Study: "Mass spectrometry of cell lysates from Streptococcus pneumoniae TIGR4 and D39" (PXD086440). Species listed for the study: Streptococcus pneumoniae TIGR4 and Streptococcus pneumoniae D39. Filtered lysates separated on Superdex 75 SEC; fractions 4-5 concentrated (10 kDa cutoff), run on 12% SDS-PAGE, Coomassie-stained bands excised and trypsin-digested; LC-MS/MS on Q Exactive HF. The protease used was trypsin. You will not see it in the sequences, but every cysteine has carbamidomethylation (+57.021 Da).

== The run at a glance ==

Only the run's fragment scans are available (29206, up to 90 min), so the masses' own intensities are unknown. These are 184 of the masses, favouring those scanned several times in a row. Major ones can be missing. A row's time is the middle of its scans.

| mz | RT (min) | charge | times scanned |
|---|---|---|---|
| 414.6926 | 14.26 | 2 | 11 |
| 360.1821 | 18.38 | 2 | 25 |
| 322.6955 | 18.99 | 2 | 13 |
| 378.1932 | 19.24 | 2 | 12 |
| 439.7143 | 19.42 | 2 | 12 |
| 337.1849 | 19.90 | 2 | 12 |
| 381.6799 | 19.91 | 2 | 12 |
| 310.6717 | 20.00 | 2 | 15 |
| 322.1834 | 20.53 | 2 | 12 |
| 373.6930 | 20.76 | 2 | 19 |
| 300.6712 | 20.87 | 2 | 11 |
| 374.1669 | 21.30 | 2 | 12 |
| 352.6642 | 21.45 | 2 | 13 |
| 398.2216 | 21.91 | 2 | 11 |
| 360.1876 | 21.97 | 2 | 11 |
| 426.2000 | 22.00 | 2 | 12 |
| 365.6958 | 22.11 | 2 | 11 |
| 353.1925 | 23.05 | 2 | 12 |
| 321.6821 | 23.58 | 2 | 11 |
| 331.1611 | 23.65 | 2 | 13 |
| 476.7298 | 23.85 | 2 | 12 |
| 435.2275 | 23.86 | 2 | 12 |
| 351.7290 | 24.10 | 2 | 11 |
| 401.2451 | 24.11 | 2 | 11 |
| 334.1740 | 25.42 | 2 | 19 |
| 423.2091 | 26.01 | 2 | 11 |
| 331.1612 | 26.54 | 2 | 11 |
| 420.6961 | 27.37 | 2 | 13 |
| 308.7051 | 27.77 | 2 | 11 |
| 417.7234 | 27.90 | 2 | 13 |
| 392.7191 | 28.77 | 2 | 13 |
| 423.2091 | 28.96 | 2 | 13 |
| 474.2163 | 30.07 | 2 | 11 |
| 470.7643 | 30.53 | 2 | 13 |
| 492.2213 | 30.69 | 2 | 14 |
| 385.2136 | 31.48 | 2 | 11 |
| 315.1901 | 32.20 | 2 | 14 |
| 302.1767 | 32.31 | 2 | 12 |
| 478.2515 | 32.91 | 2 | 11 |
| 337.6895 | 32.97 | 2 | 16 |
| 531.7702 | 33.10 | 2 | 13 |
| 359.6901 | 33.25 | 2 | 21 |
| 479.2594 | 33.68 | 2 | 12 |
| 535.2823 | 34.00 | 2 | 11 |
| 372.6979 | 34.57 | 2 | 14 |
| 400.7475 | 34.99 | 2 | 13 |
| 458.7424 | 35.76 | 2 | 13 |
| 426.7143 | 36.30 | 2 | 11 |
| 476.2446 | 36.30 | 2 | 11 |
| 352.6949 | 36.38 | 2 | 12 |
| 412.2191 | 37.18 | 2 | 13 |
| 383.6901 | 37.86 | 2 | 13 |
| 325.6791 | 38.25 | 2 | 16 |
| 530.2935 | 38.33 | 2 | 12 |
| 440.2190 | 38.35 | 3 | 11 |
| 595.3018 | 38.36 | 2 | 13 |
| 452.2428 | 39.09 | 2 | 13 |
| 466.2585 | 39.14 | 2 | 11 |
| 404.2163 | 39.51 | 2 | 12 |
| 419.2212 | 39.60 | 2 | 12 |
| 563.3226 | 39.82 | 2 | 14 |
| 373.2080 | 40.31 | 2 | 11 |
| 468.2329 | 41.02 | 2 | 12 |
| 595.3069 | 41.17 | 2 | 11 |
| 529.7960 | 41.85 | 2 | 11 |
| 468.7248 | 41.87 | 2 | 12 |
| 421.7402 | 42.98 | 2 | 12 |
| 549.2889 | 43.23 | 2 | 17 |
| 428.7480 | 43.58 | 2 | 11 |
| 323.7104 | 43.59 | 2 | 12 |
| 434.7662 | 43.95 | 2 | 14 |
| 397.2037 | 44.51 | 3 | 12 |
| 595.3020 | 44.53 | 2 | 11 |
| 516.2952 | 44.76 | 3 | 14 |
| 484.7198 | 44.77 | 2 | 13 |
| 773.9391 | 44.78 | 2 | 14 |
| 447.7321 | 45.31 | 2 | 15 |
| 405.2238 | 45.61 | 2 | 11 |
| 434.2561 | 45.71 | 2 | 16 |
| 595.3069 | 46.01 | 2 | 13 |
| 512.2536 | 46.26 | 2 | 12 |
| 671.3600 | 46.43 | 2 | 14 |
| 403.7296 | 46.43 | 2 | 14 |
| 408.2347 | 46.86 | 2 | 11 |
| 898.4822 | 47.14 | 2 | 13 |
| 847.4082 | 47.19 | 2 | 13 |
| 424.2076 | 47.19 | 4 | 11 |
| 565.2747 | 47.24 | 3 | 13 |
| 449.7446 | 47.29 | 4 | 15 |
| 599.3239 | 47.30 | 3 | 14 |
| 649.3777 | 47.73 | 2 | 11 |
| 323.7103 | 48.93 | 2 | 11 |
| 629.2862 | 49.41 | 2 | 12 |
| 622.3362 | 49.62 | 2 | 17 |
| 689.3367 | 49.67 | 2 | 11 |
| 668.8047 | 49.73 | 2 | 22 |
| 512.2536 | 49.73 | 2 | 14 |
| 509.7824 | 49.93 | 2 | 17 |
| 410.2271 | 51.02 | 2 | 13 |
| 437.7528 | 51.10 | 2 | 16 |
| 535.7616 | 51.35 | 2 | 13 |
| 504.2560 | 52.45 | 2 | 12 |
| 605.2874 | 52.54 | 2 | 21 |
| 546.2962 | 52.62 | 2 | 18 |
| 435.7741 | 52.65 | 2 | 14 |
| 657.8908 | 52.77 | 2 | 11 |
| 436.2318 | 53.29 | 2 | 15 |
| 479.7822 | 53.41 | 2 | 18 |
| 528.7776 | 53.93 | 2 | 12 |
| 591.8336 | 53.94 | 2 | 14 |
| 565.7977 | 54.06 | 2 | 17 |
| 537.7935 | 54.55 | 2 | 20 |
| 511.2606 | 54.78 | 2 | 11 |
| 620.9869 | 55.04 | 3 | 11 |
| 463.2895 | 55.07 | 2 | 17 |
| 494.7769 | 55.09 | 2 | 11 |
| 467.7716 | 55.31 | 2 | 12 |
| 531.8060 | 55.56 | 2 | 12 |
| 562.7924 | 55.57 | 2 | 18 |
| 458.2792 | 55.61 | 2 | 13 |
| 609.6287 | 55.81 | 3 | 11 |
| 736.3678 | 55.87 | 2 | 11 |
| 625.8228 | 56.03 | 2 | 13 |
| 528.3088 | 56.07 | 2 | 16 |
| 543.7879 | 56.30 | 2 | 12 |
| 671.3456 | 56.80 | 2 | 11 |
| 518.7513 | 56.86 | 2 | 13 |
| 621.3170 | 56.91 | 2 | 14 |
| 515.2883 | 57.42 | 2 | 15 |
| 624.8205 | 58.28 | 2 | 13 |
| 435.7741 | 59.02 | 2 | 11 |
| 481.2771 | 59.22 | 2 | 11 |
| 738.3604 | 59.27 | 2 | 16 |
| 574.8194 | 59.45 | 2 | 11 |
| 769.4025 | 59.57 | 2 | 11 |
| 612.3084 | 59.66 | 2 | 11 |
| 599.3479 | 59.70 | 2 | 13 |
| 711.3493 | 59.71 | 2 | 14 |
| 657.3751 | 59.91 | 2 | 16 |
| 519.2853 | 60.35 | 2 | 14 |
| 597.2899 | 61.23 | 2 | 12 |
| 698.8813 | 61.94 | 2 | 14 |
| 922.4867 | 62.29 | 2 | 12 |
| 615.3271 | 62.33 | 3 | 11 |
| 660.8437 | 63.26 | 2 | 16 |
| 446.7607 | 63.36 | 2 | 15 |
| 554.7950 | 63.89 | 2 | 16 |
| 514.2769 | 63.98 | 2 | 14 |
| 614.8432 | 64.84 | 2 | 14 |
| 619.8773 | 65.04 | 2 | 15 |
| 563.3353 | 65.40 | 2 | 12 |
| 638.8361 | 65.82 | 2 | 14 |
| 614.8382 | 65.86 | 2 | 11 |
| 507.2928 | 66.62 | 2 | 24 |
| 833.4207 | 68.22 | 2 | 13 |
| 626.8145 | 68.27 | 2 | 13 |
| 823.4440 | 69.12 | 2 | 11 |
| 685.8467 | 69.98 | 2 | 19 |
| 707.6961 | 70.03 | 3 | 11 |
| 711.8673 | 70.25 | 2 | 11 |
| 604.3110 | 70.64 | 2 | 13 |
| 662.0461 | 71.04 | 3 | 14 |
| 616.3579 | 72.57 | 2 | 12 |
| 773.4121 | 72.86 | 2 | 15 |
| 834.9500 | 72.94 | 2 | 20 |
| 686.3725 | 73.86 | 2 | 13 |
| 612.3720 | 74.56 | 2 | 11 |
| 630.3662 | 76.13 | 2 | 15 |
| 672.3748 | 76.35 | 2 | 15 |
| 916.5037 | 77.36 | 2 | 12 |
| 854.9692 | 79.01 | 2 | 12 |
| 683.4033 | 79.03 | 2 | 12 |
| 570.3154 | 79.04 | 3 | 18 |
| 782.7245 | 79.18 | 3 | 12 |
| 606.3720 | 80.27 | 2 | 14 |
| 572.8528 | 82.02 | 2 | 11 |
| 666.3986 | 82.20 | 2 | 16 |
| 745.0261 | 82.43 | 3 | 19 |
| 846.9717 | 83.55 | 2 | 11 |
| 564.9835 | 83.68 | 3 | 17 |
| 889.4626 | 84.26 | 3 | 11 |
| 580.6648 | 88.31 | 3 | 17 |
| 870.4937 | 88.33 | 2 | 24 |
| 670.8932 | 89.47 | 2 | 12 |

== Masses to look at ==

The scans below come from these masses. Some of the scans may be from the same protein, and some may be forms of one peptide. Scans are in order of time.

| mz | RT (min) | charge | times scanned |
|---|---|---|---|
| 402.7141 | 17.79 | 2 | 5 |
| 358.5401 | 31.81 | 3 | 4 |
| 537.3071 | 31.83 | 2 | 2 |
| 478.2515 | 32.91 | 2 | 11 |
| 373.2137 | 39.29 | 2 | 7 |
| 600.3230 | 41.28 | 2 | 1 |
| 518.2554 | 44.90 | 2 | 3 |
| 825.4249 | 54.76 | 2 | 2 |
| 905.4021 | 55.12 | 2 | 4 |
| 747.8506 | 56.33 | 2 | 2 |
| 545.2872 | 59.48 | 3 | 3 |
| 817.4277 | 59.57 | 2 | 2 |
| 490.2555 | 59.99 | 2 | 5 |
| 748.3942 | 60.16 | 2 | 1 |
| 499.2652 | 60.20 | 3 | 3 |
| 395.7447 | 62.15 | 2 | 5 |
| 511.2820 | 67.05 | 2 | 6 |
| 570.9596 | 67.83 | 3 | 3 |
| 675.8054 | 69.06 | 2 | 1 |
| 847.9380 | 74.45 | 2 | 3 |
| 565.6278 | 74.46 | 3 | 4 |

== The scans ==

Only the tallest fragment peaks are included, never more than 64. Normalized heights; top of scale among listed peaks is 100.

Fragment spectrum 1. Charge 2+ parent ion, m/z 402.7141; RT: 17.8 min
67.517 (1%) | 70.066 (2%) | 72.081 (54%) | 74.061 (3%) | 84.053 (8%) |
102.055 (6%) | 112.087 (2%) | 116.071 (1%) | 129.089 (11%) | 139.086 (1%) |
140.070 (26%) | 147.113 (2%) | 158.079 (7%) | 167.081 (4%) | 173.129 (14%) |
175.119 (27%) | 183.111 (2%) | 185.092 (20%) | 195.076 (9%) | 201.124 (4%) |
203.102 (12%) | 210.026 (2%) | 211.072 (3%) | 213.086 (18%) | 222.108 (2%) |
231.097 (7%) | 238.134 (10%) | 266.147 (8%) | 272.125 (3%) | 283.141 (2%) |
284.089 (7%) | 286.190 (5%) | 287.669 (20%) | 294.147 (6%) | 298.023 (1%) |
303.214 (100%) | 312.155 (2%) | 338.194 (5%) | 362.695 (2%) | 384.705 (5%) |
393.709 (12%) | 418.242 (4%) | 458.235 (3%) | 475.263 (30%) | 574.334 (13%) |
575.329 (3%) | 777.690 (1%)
Assignment: ETVGDKR
How sure: very strong, 99%
Annotated peaks: 303.214 -> y2 | 72.081 -> Imm-V | 475.263 -> y4 | 175.119 -> y1 | 287.669 -> y5^2 | 213.086 -> b2-18 | 173.129 -> int(TV-28) | 574.334 -> y5 | 393.709 -> precursor-18^2 | 203.102 -> a2 | 238.134 -> y4^2 | 231.097 -> b2 | 102.055 -> a1 | 286.190 -> y2-17 | 338.194 -> y6^2 | 201.124 -> int(TV) | 418.242 -> y3 | 272.125 -> int(VGD) | 458.235 -> y4-17 | 74.061 -> Imm-T | 312.155 -> b3-18 | 112.087 -> Imm-R-17 | 183.111 -> int(TV-18)

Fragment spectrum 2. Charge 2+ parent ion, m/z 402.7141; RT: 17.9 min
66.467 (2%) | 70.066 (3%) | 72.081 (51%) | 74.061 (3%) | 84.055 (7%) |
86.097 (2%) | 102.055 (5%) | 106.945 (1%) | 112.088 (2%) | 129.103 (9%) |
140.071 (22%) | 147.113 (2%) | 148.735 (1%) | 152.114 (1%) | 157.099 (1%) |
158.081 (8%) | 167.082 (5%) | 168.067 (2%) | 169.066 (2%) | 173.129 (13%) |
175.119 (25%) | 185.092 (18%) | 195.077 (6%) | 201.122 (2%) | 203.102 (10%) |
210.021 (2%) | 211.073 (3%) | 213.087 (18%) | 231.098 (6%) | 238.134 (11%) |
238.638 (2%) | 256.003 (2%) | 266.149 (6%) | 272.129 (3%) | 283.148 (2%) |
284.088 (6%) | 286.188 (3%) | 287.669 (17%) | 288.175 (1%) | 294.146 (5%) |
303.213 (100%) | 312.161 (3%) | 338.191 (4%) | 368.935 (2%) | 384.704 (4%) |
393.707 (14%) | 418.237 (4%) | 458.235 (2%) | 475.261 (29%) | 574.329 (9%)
Same precursor as scan 1 and at about the same time. Recurring here: scan 1's y1, y2, y3, y4, y4^2, y5, y5^2 and y6^2.
Assignment: ETVGDKR
How sure: very strong, 99%
Annotated peaks: 303.213 -> y2 | 72.081 -> Imm-V | 475.261 -> y4 | 175.119 -> y1 | 213.087 -> b2-18 | 287.669 -> y5^2 | 393.707 -> precursor-18^2 | 173.129 -> int(TV-28) | 238.134 -> y4^2 | 203.102 -> a2 | 574.329 -> y5 | 231.098 -> b2 | 102.055 -> a1 | 338.191 -> y6^2 | 418.237 -> y3 | 74.061 -> Imm-T | 286.188 -> y2-17 | 112.088 -> Imm-R-17 | 458.235 -> y4-17 | 201.122 -> int(TV)

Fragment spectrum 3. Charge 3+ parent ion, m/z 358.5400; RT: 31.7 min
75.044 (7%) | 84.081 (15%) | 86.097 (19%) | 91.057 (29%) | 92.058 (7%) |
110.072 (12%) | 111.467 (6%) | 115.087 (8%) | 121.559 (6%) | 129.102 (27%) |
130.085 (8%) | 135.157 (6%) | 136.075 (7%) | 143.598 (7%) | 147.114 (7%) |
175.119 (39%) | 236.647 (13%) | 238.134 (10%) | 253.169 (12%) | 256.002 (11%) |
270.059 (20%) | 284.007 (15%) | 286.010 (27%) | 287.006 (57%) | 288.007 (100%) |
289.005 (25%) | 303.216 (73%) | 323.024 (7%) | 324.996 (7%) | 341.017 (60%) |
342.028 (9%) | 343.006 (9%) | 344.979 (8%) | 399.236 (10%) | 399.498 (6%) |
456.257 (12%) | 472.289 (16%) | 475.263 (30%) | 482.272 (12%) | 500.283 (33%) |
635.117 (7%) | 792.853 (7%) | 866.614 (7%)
Compared with scan 1, the neutral mass is about 269.18 Da heavier. Recurring here: scan 1's y1, y2, y4 and y4^2. Moved by the same mass: scan 1's b2 to 500.283 (b4 here).
Assignment: IRETVGDKR
How sure: very strong, 99%
Annotated peaks: 303.216 -> y2 | 175.119 -> y1 | 500.283 -> b4 | 475.263 -> y4 | 86.097 -> Imm-L/I | 472.289 -> a4 | 84.081 -> Imm-K-17 | 253.169 -> b2-17 | 482.272 -> b4-18 | 238.134 -> y4^2 | 399.236 -> b3 | 143.598 -> y2-17^2

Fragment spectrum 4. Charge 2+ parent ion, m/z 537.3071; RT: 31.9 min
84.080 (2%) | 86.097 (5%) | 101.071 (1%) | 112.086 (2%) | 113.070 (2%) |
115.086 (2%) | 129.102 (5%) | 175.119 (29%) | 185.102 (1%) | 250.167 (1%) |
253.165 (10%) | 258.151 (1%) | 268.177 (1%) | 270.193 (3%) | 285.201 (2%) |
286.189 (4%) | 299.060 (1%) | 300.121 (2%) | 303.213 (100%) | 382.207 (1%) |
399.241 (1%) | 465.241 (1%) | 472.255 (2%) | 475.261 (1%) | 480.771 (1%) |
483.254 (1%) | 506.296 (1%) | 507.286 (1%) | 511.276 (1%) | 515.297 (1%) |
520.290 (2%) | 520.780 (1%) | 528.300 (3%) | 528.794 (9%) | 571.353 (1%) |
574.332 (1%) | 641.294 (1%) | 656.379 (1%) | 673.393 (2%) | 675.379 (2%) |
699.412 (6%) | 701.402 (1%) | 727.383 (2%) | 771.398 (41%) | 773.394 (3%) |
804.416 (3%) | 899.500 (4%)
Same neutral mass as scan 3, at another charge and at about the same time. The peaks in common include scan 3's b3, y1, y2 and y4.
Assignment: IRETVGDKR
How sure: very strong, 99%
Annotated peaks: 303.213 -> y2 | 771.398 -> b7 | 175.119 -> y1 | 253.165 -> b2-17 | 528.794 -> precursor-17^2 | 86.097 -> Imm-L/I | 286.189 -> y2-17 | 899.500 -> b8 | 528.300 -> precursor-18^2 | 804.416 -> y7 | 270.193 -> b2 | 675.379 -> y6 | 472.255 -> y8-17^2 | 112.086 -> Imm-R-17 | 285.201 -> y2-18 | 84.080 -> Imm-K-17 | 574.332 -> y5 | 382.207 -> b3-17 | 475.261 -> y4 | 399.241 -> b3 | 656.379 -> b6 | 480.771 -> y8^2 | 483.254 -> b4-17

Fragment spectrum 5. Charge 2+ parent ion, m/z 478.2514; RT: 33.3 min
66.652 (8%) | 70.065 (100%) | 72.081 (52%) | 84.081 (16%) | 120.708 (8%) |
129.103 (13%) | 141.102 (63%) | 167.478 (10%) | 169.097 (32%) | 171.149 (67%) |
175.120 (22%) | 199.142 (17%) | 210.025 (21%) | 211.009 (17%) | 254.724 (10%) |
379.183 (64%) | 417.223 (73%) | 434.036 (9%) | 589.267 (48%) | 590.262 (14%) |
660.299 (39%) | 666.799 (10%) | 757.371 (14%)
Assignment: VVPAGDAGNR
How sure: very strong, 99%
Annotated peaks: 70.065 -> Imm-P | 417.223 -> y4 | 171.149 -> a2 | 379.183 -> y8^2 | 141.102 -> int(PA-28) | 72.081 -> Imm-V | 589.267 -> y6 | 660.299 -> y7 | 169.097 -> int(PA) | 175.120 -> y1 | 199.142 -> b2 | 757.371 -> y8

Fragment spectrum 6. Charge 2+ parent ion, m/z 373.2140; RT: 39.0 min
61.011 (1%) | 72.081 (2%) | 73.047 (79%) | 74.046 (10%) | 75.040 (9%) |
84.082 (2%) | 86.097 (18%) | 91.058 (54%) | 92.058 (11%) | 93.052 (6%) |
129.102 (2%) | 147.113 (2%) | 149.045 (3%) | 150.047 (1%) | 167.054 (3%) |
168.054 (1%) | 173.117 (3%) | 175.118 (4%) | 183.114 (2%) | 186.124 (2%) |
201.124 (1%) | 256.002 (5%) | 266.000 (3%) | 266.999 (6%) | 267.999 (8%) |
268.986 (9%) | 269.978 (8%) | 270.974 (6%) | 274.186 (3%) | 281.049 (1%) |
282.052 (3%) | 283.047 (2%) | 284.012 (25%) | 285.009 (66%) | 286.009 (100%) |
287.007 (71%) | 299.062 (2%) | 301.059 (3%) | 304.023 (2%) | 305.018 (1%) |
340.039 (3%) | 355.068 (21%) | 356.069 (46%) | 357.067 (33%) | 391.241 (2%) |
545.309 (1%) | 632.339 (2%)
Assignment: ISAAEVR
How sure: strong, 90%
Annotated peaks: 86.097 -> Imm-L/I | 175.118 -> y1 | 274.186 -> y2 | 632.339 -> y6 | 72.081 -> Imm-V | 183.114 -> b2-18 | 545.309 -> y5 | 201.124 -> b2

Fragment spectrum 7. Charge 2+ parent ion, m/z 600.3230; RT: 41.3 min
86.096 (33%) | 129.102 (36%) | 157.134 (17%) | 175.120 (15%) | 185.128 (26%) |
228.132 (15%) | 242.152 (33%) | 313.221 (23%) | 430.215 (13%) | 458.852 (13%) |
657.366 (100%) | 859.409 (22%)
Assignment: LAGVSDPEQKR
How sure: very strong, 99%
Annotated peaks: 657.366 -> y5 | 86.096 -> Imm-L/I | 242.152 -> b3 | 185.128 -> b2 | 157.134 -> a2 | 175.120 -> y1 | 430.215 -> y7^2

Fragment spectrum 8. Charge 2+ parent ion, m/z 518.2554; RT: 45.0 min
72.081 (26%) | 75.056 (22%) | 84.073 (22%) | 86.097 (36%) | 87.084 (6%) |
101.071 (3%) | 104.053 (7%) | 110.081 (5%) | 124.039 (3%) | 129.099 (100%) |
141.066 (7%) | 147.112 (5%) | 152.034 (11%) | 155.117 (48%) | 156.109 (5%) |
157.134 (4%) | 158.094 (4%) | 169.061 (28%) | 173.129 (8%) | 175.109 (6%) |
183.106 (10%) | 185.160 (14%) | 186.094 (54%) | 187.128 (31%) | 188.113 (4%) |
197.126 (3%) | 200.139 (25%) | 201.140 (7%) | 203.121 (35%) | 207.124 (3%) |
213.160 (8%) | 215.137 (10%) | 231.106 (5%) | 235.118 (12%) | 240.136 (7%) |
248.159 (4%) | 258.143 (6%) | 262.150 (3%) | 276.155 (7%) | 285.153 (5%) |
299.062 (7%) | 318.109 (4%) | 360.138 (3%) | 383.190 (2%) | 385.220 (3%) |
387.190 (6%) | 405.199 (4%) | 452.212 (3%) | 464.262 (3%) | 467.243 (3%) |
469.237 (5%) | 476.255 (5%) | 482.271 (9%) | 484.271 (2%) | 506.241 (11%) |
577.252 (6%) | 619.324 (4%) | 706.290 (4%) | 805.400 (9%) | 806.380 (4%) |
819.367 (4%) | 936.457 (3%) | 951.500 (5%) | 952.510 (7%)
Assignment: VMGEITEEK
How sure: very strong, 99%
Annotated peaks: 86.097 -> Imm-L/I | 203.121 -> a2 | 72.081 -> Imm-V | 506.241 -> y4 | 805.400 -> y7 | 104.053 -> Imm-M | 276.155 -> y2 | 387.190 -> y3-18 | 258.143 -> y2-18 | 147.112 -> y1 | 619.324 -> y5 | 318.109 -> int(MGE) | 405.199 -> y3 | 360.138 -> int(TEE)

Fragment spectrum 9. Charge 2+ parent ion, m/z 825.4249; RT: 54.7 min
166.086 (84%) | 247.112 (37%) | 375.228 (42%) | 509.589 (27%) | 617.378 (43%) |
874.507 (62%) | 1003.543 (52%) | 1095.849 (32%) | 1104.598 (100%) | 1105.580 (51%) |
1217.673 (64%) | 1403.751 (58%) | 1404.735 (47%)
Assignment: VM[Oxidation]GEITEEKLETVR
How sure: strong, 90%
Annotated peaks: 1104.598 -> y9 | 1217.673 -> y10 | 874.507 -> y7 | 1403.751 -> y12 | 1003.543 -> y8 | 375.228 -> y3 | 247.112 -> b2

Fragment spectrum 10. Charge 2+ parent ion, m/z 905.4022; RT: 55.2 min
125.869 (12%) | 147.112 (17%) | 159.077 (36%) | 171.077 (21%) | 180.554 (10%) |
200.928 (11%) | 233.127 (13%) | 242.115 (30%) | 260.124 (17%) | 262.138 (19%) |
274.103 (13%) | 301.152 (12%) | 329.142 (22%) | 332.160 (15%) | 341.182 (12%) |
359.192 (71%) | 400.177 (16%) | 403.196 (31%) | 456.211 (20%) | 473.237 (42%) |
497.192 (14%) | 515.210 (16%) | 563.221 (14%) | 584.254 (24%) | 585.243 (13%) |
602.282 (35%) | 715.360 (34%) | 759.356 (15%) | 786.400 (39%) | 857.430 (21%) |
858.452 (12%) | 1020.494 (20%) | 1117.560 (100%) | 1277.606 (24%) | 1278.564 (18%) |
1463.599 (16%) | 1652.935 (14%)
Assignment: TGTSADCPYAAIENPDK
How sure: very strong, 99%
Annotated peaks: 1117.560 -> y10 | 359.192 -> y3 | 473.237 -> y4 | 786.400 -> y7 | 159.077 -> b2 | 602.282 -> y5 | 715.360 -> y6 | 403.196 -> int(PYAA) | 242.115 -> b3-18 | 1277.606 -> y11 | 329.142 -> b4-18 | 857.430 -> y8 | 456.211 -> y4-17 | 1020.494 -> y9 | 262.138 -> y2 | 260.124 -> b3 | 147.112 -> y1 | 515.210 -> b6-18 | 400.177 -> b5-18 | 332.160 -> int(PYA) | 585.243 -> y5-17 | 274.103 -> int(SAD) | 341.182 -> y3-18

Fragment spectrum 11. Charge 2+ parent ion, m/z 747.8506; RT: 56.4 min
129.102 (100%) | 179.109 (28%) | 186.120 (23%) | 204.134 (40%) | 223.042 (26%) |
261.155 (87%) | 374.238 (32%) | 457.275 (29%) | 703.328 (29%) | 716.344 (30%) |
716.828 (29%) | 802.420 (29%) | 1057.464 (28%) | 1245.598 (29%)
Assignment: KGEADQVM[Oxidation]DMLGGK
How sure: weak, 60%
Close rivals: KGEADQVMDM[Oxidation]LGGK (very weak, 30%)
The peaks do not settle the modification site.
Annotated peaks, taking the likeliest candidate: 129.102 -> y1-18 | 261.155 -> y3 | 204.134 -> y2 | 374.238 -> y4 | 1057.464 -> b10-64 | 186.120 -> b2

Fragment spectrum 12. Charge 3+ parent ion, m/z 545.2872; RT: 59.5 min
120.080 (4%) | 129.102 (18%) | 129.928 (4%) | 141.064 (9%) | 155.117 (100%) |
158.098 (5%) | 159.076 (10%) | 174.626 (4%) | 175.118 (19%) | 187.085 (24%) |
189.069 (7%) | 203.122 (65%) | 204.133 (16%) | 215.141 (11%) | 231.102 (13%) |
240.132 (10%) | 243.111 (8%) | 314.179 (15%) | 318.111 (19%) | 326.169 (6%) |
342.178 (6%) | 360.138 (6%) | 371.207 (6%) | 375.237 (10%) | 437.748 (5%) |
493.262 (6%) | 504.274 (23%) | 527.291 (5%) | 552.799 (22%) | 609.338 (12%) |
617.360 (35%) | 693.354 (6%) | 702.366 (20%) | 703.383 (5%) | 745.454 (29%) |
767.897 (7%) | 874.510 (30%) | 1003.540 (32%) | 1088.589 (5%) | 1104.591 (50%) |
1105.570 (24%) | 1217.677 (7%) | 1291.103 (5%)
Compared with scan 9, the neutral mass is about 16.00 Da lighter. Shared peaks include that scan's y3, y7, y8, y9 and y10.
Assignment: VMGEITEEKLETVR
How sure: very strong, 99%
Annotated peaks: 203.122 -> a2 | 1104.591 -> y9 | 617.360 -> y5 | 1003.540 -> y8 | 874.510 -> y7 | 745.454 -> y6 | 504.274 -> y4 | 552.799 -> y9^2 | 702.366 -> y12^2 | 175.118 -> y1 | 318.111 -> int(MGE) | 609.338 -> y10^2 | 375.237 -> y3 | 767.897 -> y13^2 | 189.069 -> int(MG) | 1217.677 -> y10 | 693.354 -> y12-18^2 | 493.262 -> y8-18^2 | 360.138 -> int(TEE) | 437.748 -> y7^2

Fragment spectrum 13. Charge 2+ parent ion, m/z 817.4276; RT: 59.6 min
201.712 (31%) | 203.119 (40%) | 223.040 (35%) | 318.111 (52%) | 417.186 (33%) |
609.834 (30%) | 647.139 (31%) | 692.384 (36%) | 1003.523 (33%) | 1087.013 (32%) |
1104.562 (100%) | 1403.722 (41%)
Assignment: VMGEITEEKLETVR
How sure: weak, 60%
Annotated peaks: 318.111 -> int(MGE) | 1403.722 -> y12 | 203.119 -> a2 | 1003.523 -> y8 | 417.186 -> b4

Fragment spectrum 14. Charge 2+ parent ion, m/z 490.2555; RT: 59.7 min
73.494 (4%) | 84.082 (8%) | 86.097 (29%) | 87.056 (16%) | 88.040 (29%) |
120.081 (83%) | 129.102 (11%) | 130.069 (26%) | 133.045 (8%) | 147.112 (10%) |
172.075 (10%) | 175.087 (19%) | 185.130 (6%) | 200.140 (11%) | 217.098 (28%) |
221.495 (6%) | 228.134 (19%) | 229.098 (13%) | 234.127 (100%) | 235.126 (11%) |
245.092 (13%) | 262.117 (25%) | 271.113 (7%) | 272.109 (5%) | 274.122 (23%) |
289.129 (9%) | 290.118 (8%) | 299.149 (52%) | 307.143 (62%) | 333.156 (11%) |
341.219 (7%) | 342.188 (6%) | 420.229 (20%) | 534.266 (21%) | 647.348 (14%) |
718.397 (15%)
Assignment: NFALNICK
How sure: very strong, 99%
Annotated peaks: 234.127 -> a2 | 120.081 -> Imm-F | 307.143 -> y2 | 86.097 -> Imm-L/I | 262.117 -> b2 | 274.122 -> int(IC) | 534.266 -> y4 | 420.229 -> y3 | 228.134 -> int(LN) | 87.056 -> a1 | 718.397 -> y6 | 647.348 -> y5 | 245.092 -> b2-17 | 333.156 -> b3 | 129.102 -> y1-18 | 200.140 -> int(LN-28) | 147.112 -> y1 | 290.118 -> y2-17 | 84.082 -> Imm-K-17 | 341.219 -> int(LNI) | 185.130 -> int(AL)

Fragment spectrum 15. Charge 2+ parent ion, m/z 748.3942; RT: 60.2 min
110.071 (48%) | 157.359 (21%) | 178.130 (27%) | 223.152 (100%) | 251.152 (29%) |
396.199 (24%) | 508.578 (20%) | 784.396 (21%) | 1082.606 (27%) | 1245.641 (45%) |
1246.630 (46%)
Assignment: HIYGIQFHPEVR
How sure: weak, 60%
Annotated peaks: 223.152 -> a2 | 110.071 -> Imm-H | 1245.641 -> y10 | 251.152 -> b2 | 396.199 -> b3-18 | 784.396 -> y6

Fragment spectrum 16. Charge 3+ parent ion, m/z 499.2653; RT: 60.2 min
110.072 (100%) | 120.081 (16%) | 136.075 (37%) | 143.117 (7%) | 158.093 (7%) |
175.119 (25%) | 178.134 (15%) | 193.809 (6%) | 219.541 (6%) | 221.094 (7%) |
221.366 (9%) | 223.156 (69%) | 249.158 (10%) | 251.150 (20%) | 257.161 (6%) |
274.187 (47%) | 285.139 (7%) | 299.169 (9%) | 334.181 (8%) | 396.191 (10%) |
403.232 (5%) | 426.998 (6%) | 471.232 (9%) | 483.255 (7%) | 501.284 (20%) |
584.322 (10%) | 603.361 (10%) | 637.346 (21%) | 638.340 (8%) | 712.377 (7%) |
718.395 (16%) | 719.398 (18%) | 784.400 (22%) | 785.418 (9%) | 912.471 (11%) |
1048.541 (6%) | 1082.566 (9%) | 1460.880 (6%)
Assignment: HIYGIQFHPEVR
How sure: very strong, 99%
Annotated peaks: 110.072 -> Imm-H | 223.156 -> a2 | 274.187 -> y2 | 136.075 -> Imm-Y | 175.119 -> y1 | 784.400 -> y6 | 637.346 -> y5 | 251.150 -> b2 | 120.081 -> Imm-F | 912.471 -> y7 | 584.322 -> b5 | 1082.566 -> y9 | 471.232 -> b4 | 299.169 -> int(GIQ) | 221.094 -> int(YG) | 158.093 -> y1-17 | 483.255 -> y4-17 | 712.377 -> b6 | 257.161 -> y2-17 | 403.232 -> y3

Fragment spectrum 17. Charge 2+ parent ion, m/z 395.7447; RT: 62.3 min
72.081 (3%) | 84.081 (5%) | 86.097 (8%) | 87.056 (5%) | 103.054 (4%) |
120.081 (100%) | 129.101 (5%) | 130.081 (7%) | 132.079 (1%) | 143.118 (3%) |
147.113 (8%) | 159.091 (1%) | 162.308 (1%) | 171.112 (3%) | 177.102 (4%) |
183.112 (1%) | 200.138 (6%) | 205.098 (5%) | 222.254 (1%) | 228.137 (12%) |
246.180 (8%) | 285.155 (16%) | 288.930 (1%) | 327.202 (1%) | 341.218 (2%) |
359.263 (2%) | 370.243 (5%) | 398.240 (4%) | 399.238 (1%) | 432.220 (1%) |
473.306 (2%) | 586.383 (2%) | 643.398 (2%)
Assignment: FGLNIVK
How sure: very strong, 99%
Annotated peaks: 120.081 -> Imm-F | 285.155 -> int(GLN) | 86.097 -> Imm-L/I | 246.180 -> y2 | 147.113 -> y1 | 129.101 -> y1-18 | 205.098 -> b2 | 87.056 -> Imm-N | 84.081 -> Imm-K-17 | 177.102 -> a2 | 398.240 -> int(GLNI) | 171.112 -> int(GL) | 72.081 -> Imm-V | 143.118 -> int(GL-28) | 341.218 -> int(LNI) | 359.263 -> y3 | 473.306 -> y4 | 586.383 -> y5 | 327.202 -> int(NIV) | 432.220 -> b4

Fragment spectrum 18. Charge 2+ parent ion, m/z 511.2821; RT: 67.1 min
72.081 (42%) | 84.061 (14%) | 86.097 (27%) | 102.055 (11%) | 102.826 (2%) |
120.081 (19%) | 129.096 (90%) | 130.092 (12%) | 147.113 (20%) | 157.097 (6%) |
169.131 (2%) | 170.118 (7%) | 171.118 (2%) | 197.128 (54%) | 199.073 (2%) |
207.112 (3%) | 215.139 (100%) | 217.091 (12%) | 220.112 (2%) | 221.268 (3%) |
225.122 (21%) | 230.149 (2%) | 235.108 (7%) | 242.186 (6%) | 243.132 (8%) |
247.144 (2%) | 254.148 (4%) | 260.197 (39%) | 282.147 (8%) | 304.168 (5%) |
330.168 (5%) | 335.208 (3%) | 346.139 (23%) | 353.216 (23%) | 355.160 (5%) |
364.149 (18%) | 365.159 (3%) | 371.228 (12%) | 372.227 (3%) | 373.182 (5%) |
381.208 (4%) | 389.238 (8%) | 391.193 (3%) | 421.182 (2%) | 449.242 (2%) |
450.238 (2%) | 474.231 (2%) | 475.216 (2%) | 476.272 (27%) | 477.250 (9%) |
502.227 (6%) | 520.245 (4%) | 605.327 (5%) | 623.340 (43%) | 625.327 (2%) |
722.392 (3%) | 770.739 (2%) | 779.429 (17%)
Assignment: EIGVFSELK
How sure: very strong, 99%
Annotated peaks: 215.139 -> a2 | 623.340 -> y5 | 72.081 -> Imm-V | 260.197 -> y2 | 86.097 -> Imm-L/I | 476.272 -> y4 | 346.139 -> int(FSE-18) | 225.122 -> b2-18 | 147.113 -> y1 | 120.081 -> Imm-F | 364.149 -> int(FSE) | 779.429 -> y7 | 371.228 -> y3-18 | 102.055 -> a1 | 243.132 -> b2 | 389.238 -> y3 | 282.147 -> b3-18 | 235.108 -> int(FS) | 242.186 -> y2-18 | 157.097 -> int(GV) | 304.168 -> int(GVF) | 605.327 -> y5-18 | 330.168 -> int(SEL) | 207.112 -> int(FS-28) | 247.144 -> int(VF)

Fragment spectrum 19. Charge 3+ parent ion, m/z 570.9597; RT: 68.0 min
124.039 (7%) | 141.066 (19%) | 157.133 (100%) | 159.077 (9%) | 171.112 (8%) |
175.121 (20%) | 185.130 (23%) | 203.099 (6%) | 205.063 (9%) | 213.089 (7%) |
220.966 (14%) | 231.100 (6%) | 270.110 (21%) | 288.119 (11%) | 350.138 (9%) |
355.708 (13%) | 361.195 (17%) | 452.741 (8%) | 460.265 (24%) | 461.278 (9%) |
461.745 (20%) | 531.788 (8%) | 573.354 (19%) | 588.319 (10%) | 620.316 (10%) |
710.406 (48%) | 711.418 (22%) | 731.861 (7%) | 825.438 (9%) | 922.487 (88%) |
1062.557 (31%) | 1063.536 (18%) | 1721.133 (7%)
Assignment: ALGTELGM[Oxidation]PDHIVWR
How sure: very strong, 99%
Annotated peaks: 157.133 -> a2 | 922.487 -> y7 | 710.406 -> y5 | 460.265 -> y3 | 185.130 -> b2 | 270.110 -> int(GTE-18) | 175.121 -> y1 | 461.745 -> y7^2 | 573.354 -> y4 | 141.066 -> int(GT-18) | 361.195 -> y2 | 355.708 -> y5^2 | 288.119 -> int(GTE) | 588.319 -> y10-64^2 | 620.316 -> y10^2 | 159.077 -> int(GT) | 205.063 -> int(GM[Oxidation]) | 825.438 -> y6 | 171.112 -> int(LG) | 452.741 -> y7-18^2

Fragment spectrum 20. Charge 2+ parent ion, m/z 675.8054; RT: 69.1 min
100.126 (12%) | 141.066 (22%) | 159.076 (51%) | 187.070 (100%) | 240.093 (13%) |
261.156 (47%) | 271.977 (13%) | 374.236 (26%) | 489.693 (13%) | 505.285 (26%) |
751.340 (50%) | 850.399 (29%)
Assignment: GEADQVMDMLGGK
How sure: strong, 90%
Annotated peaks: 187.070 -> b2 | 159.076 -> a2 | 751.340 -> y7 | 261.156 -> y3 | 850.399 -> y8 | 505.285 -> y5 | 374.236 -> y4 | 240.093 -> b3-18

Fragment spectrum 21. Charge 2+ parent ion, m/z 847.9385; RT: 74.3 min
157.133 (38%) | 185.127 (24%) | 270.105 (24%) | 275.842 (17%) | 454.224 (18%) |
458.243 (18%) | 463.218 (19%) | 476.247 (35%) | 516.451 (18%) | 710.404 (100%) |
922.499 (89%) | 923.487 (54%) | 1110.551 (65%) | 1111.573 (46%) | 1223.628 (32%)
Assignment: ALGTELGMPDHIVWR
How sure: strong, 90%
Annotated peaks: 710.404 -> y5 | 1110.551 -> y9 | 157.133 -> a2 | 1223.628 -> y10 | 185.127 -> b2 | 454.224 -> b5-18

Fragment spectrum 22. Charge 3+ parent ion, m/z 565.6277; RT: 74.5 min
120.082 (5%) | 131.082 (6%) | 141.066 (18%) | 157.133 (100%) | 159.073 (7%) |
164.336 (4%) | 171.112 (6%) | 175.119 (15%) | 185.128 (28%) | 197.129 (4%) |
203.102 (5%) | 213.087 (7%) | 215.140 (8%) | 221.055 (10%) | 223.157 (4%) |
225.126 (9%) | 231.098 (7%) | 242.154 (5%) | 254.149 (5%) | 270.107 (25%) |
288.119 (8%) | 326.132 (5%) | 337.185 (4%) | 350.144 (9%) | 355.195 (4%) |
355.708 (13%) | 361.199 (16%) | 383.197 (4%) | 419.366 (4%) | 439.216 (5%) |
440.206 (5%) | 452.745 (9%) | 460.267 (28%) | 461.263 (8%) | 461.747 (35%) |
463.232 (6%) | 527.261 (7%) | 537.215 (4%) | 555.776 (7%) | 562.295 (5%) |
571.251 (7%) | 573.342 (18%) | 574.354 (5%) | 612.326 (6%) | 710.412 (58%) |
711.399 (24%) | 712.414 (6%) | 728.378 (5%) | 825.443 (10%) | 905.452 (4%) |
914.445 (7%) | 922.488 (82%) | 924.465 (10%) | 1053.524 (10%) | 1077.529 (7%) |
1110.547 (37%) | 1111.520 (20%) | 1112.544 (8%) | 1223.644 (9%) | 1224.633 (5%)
Same neutral mass as scan 21, in a different charge state and at about the same time. Recurring here: that scan's b2, y5, y9 and y10.
Assignment: ALGTELGMPDHIVWR
How sure: very strong, 99%
Annotated peaks: 157.133 -> a2 | 922.488 -> y7 | 710.412 -> y5 | 1110.547 -> y9 | 461.747 -> y7^2 | 460.267 -> y3 | 185.128 -> b2 | 270.107 -> int(GTE-18) | 573.342 -> y4 | 361.199 -> y2 | 175.119 -> y1 | 355.708 -> y5^2 | 825.443 -> y6 | 1053.524 -> y8 | 350.144 -> int(PDH) | 452.745 -> y7-18^2 | 1223.644 -> y10 | 288.119 -> int(GTE) | 527.261 -> y8^2 | 213.087 -> int(PD) | 231.098 -> int(TE) | 555.776 -> y9^2 | 463.232 -> int(PDHI) | 612.326 -> y10^2 | 171.112 -> int(LG) | 203.102 -> int(TE-28) | 562.295 -> int(PDHIV) | 242.154 -> b3 | 905.452 -> y7-17

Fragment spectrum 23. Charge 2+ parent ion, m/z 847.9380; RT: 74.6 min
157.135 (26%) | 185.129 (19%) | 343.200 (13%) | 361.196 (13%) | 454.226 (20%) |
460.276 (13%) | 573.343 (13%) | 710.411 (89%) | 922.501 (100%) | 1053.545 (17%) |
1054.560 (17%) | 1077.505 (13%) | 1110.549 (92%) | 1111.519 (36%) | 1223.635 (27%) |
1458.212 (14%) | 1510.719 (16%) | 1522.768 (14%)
The same neutral mass as scan 22, in a different charge state and at about the same time. Recurring here: scan 22's b2, y2, y4, y5, y7, y8, y9 and y10.
Assignment: ALGTELGMPDHIVWR
How sure: very strong, 99%
Annotated peaks: 922.501 -> y7 | 1110.549 -> y9 | 710.411 -> y5 | 1223.635 -> y10 | 157.135 -> a2 | 454.226 -> b5-18 | 185.129 -> b2 | 1053.545 -> y8 | 1510.719 -> y13 | 573.343 -> y4 | 343.200 -> b4 | 361.196 -> y2

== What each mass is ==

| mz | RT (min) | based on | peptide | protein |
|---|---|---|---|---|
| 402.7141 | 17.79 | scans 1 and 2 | ETVGDKR | guaA |
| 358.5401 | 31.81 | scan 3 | IRETVGDKR | guaA |
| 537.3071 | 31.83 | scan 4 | IRETVGDKR | guaA |
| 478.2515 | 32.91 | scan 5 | VVPAGDAGNR | guaA |
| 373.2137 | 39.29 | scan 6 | ISAAEVR | guaA |
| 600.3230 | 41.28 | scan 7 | LAGVSDPEQKR | guaA |
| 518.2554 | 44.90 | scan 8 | VMGEITEEK | guaA |
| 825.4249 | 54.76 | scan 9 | VM[Oxidation]GEITEEKLETVR | guaA |
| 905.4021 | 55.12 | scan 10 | TGTSADCPYAAIENPDK | guaA |
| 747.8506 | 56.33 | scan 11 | KGEADQVM[Oxidation]DMLGGK (site uncertain) | guaA |
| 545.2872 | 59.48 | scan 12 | VMGEITEEKLETVR | guaA |
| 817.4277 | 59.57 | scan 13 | VMGEITEEKLETVR (uncertain) | guaA, if the peptide is right |
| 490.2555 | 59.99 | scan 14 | NFALNICK | guaA |
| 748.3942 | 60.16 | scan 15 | HIYGIQFHPEVR (uncertain) | guaA, if the peptide is right |
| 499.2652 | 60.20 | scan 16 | HIYGIQFHPEVR | guaA |
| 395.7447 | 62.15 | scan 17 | FGLNIVK | guaA |
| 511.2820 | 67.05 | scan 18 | EIGVFSELK | guaA |
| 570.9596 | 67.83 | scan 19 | ALGTELGM[Oxidation]PDHIVWR | guaA |
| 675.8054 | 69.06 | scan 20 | GEADQVMDMLGGK | guaA |
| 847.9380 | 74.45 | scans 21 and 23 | ALGTELGMPDHIVWR | guaA |
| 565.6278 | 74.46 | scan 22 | ALGTELGMPDHIVWR | guaA |

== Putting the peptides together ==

- Scans 1, 2, 3, 4, 5, 6, 7, 8, 9, 10, 11, 12, 14, 16, 17, 18, 19, 20, 21, 22 and 23: 15 peptides of GMP synthase [glutamine-hydrolyzing] (guaA, Q04JQ8). These scans cover residues 33-41, 45-51, 104-113, 155-183, 194-201, 219-227, 265-285, 296-306, 381-395 and 407-420 of its 520 residues. Scans 13 and 15 may belong here too.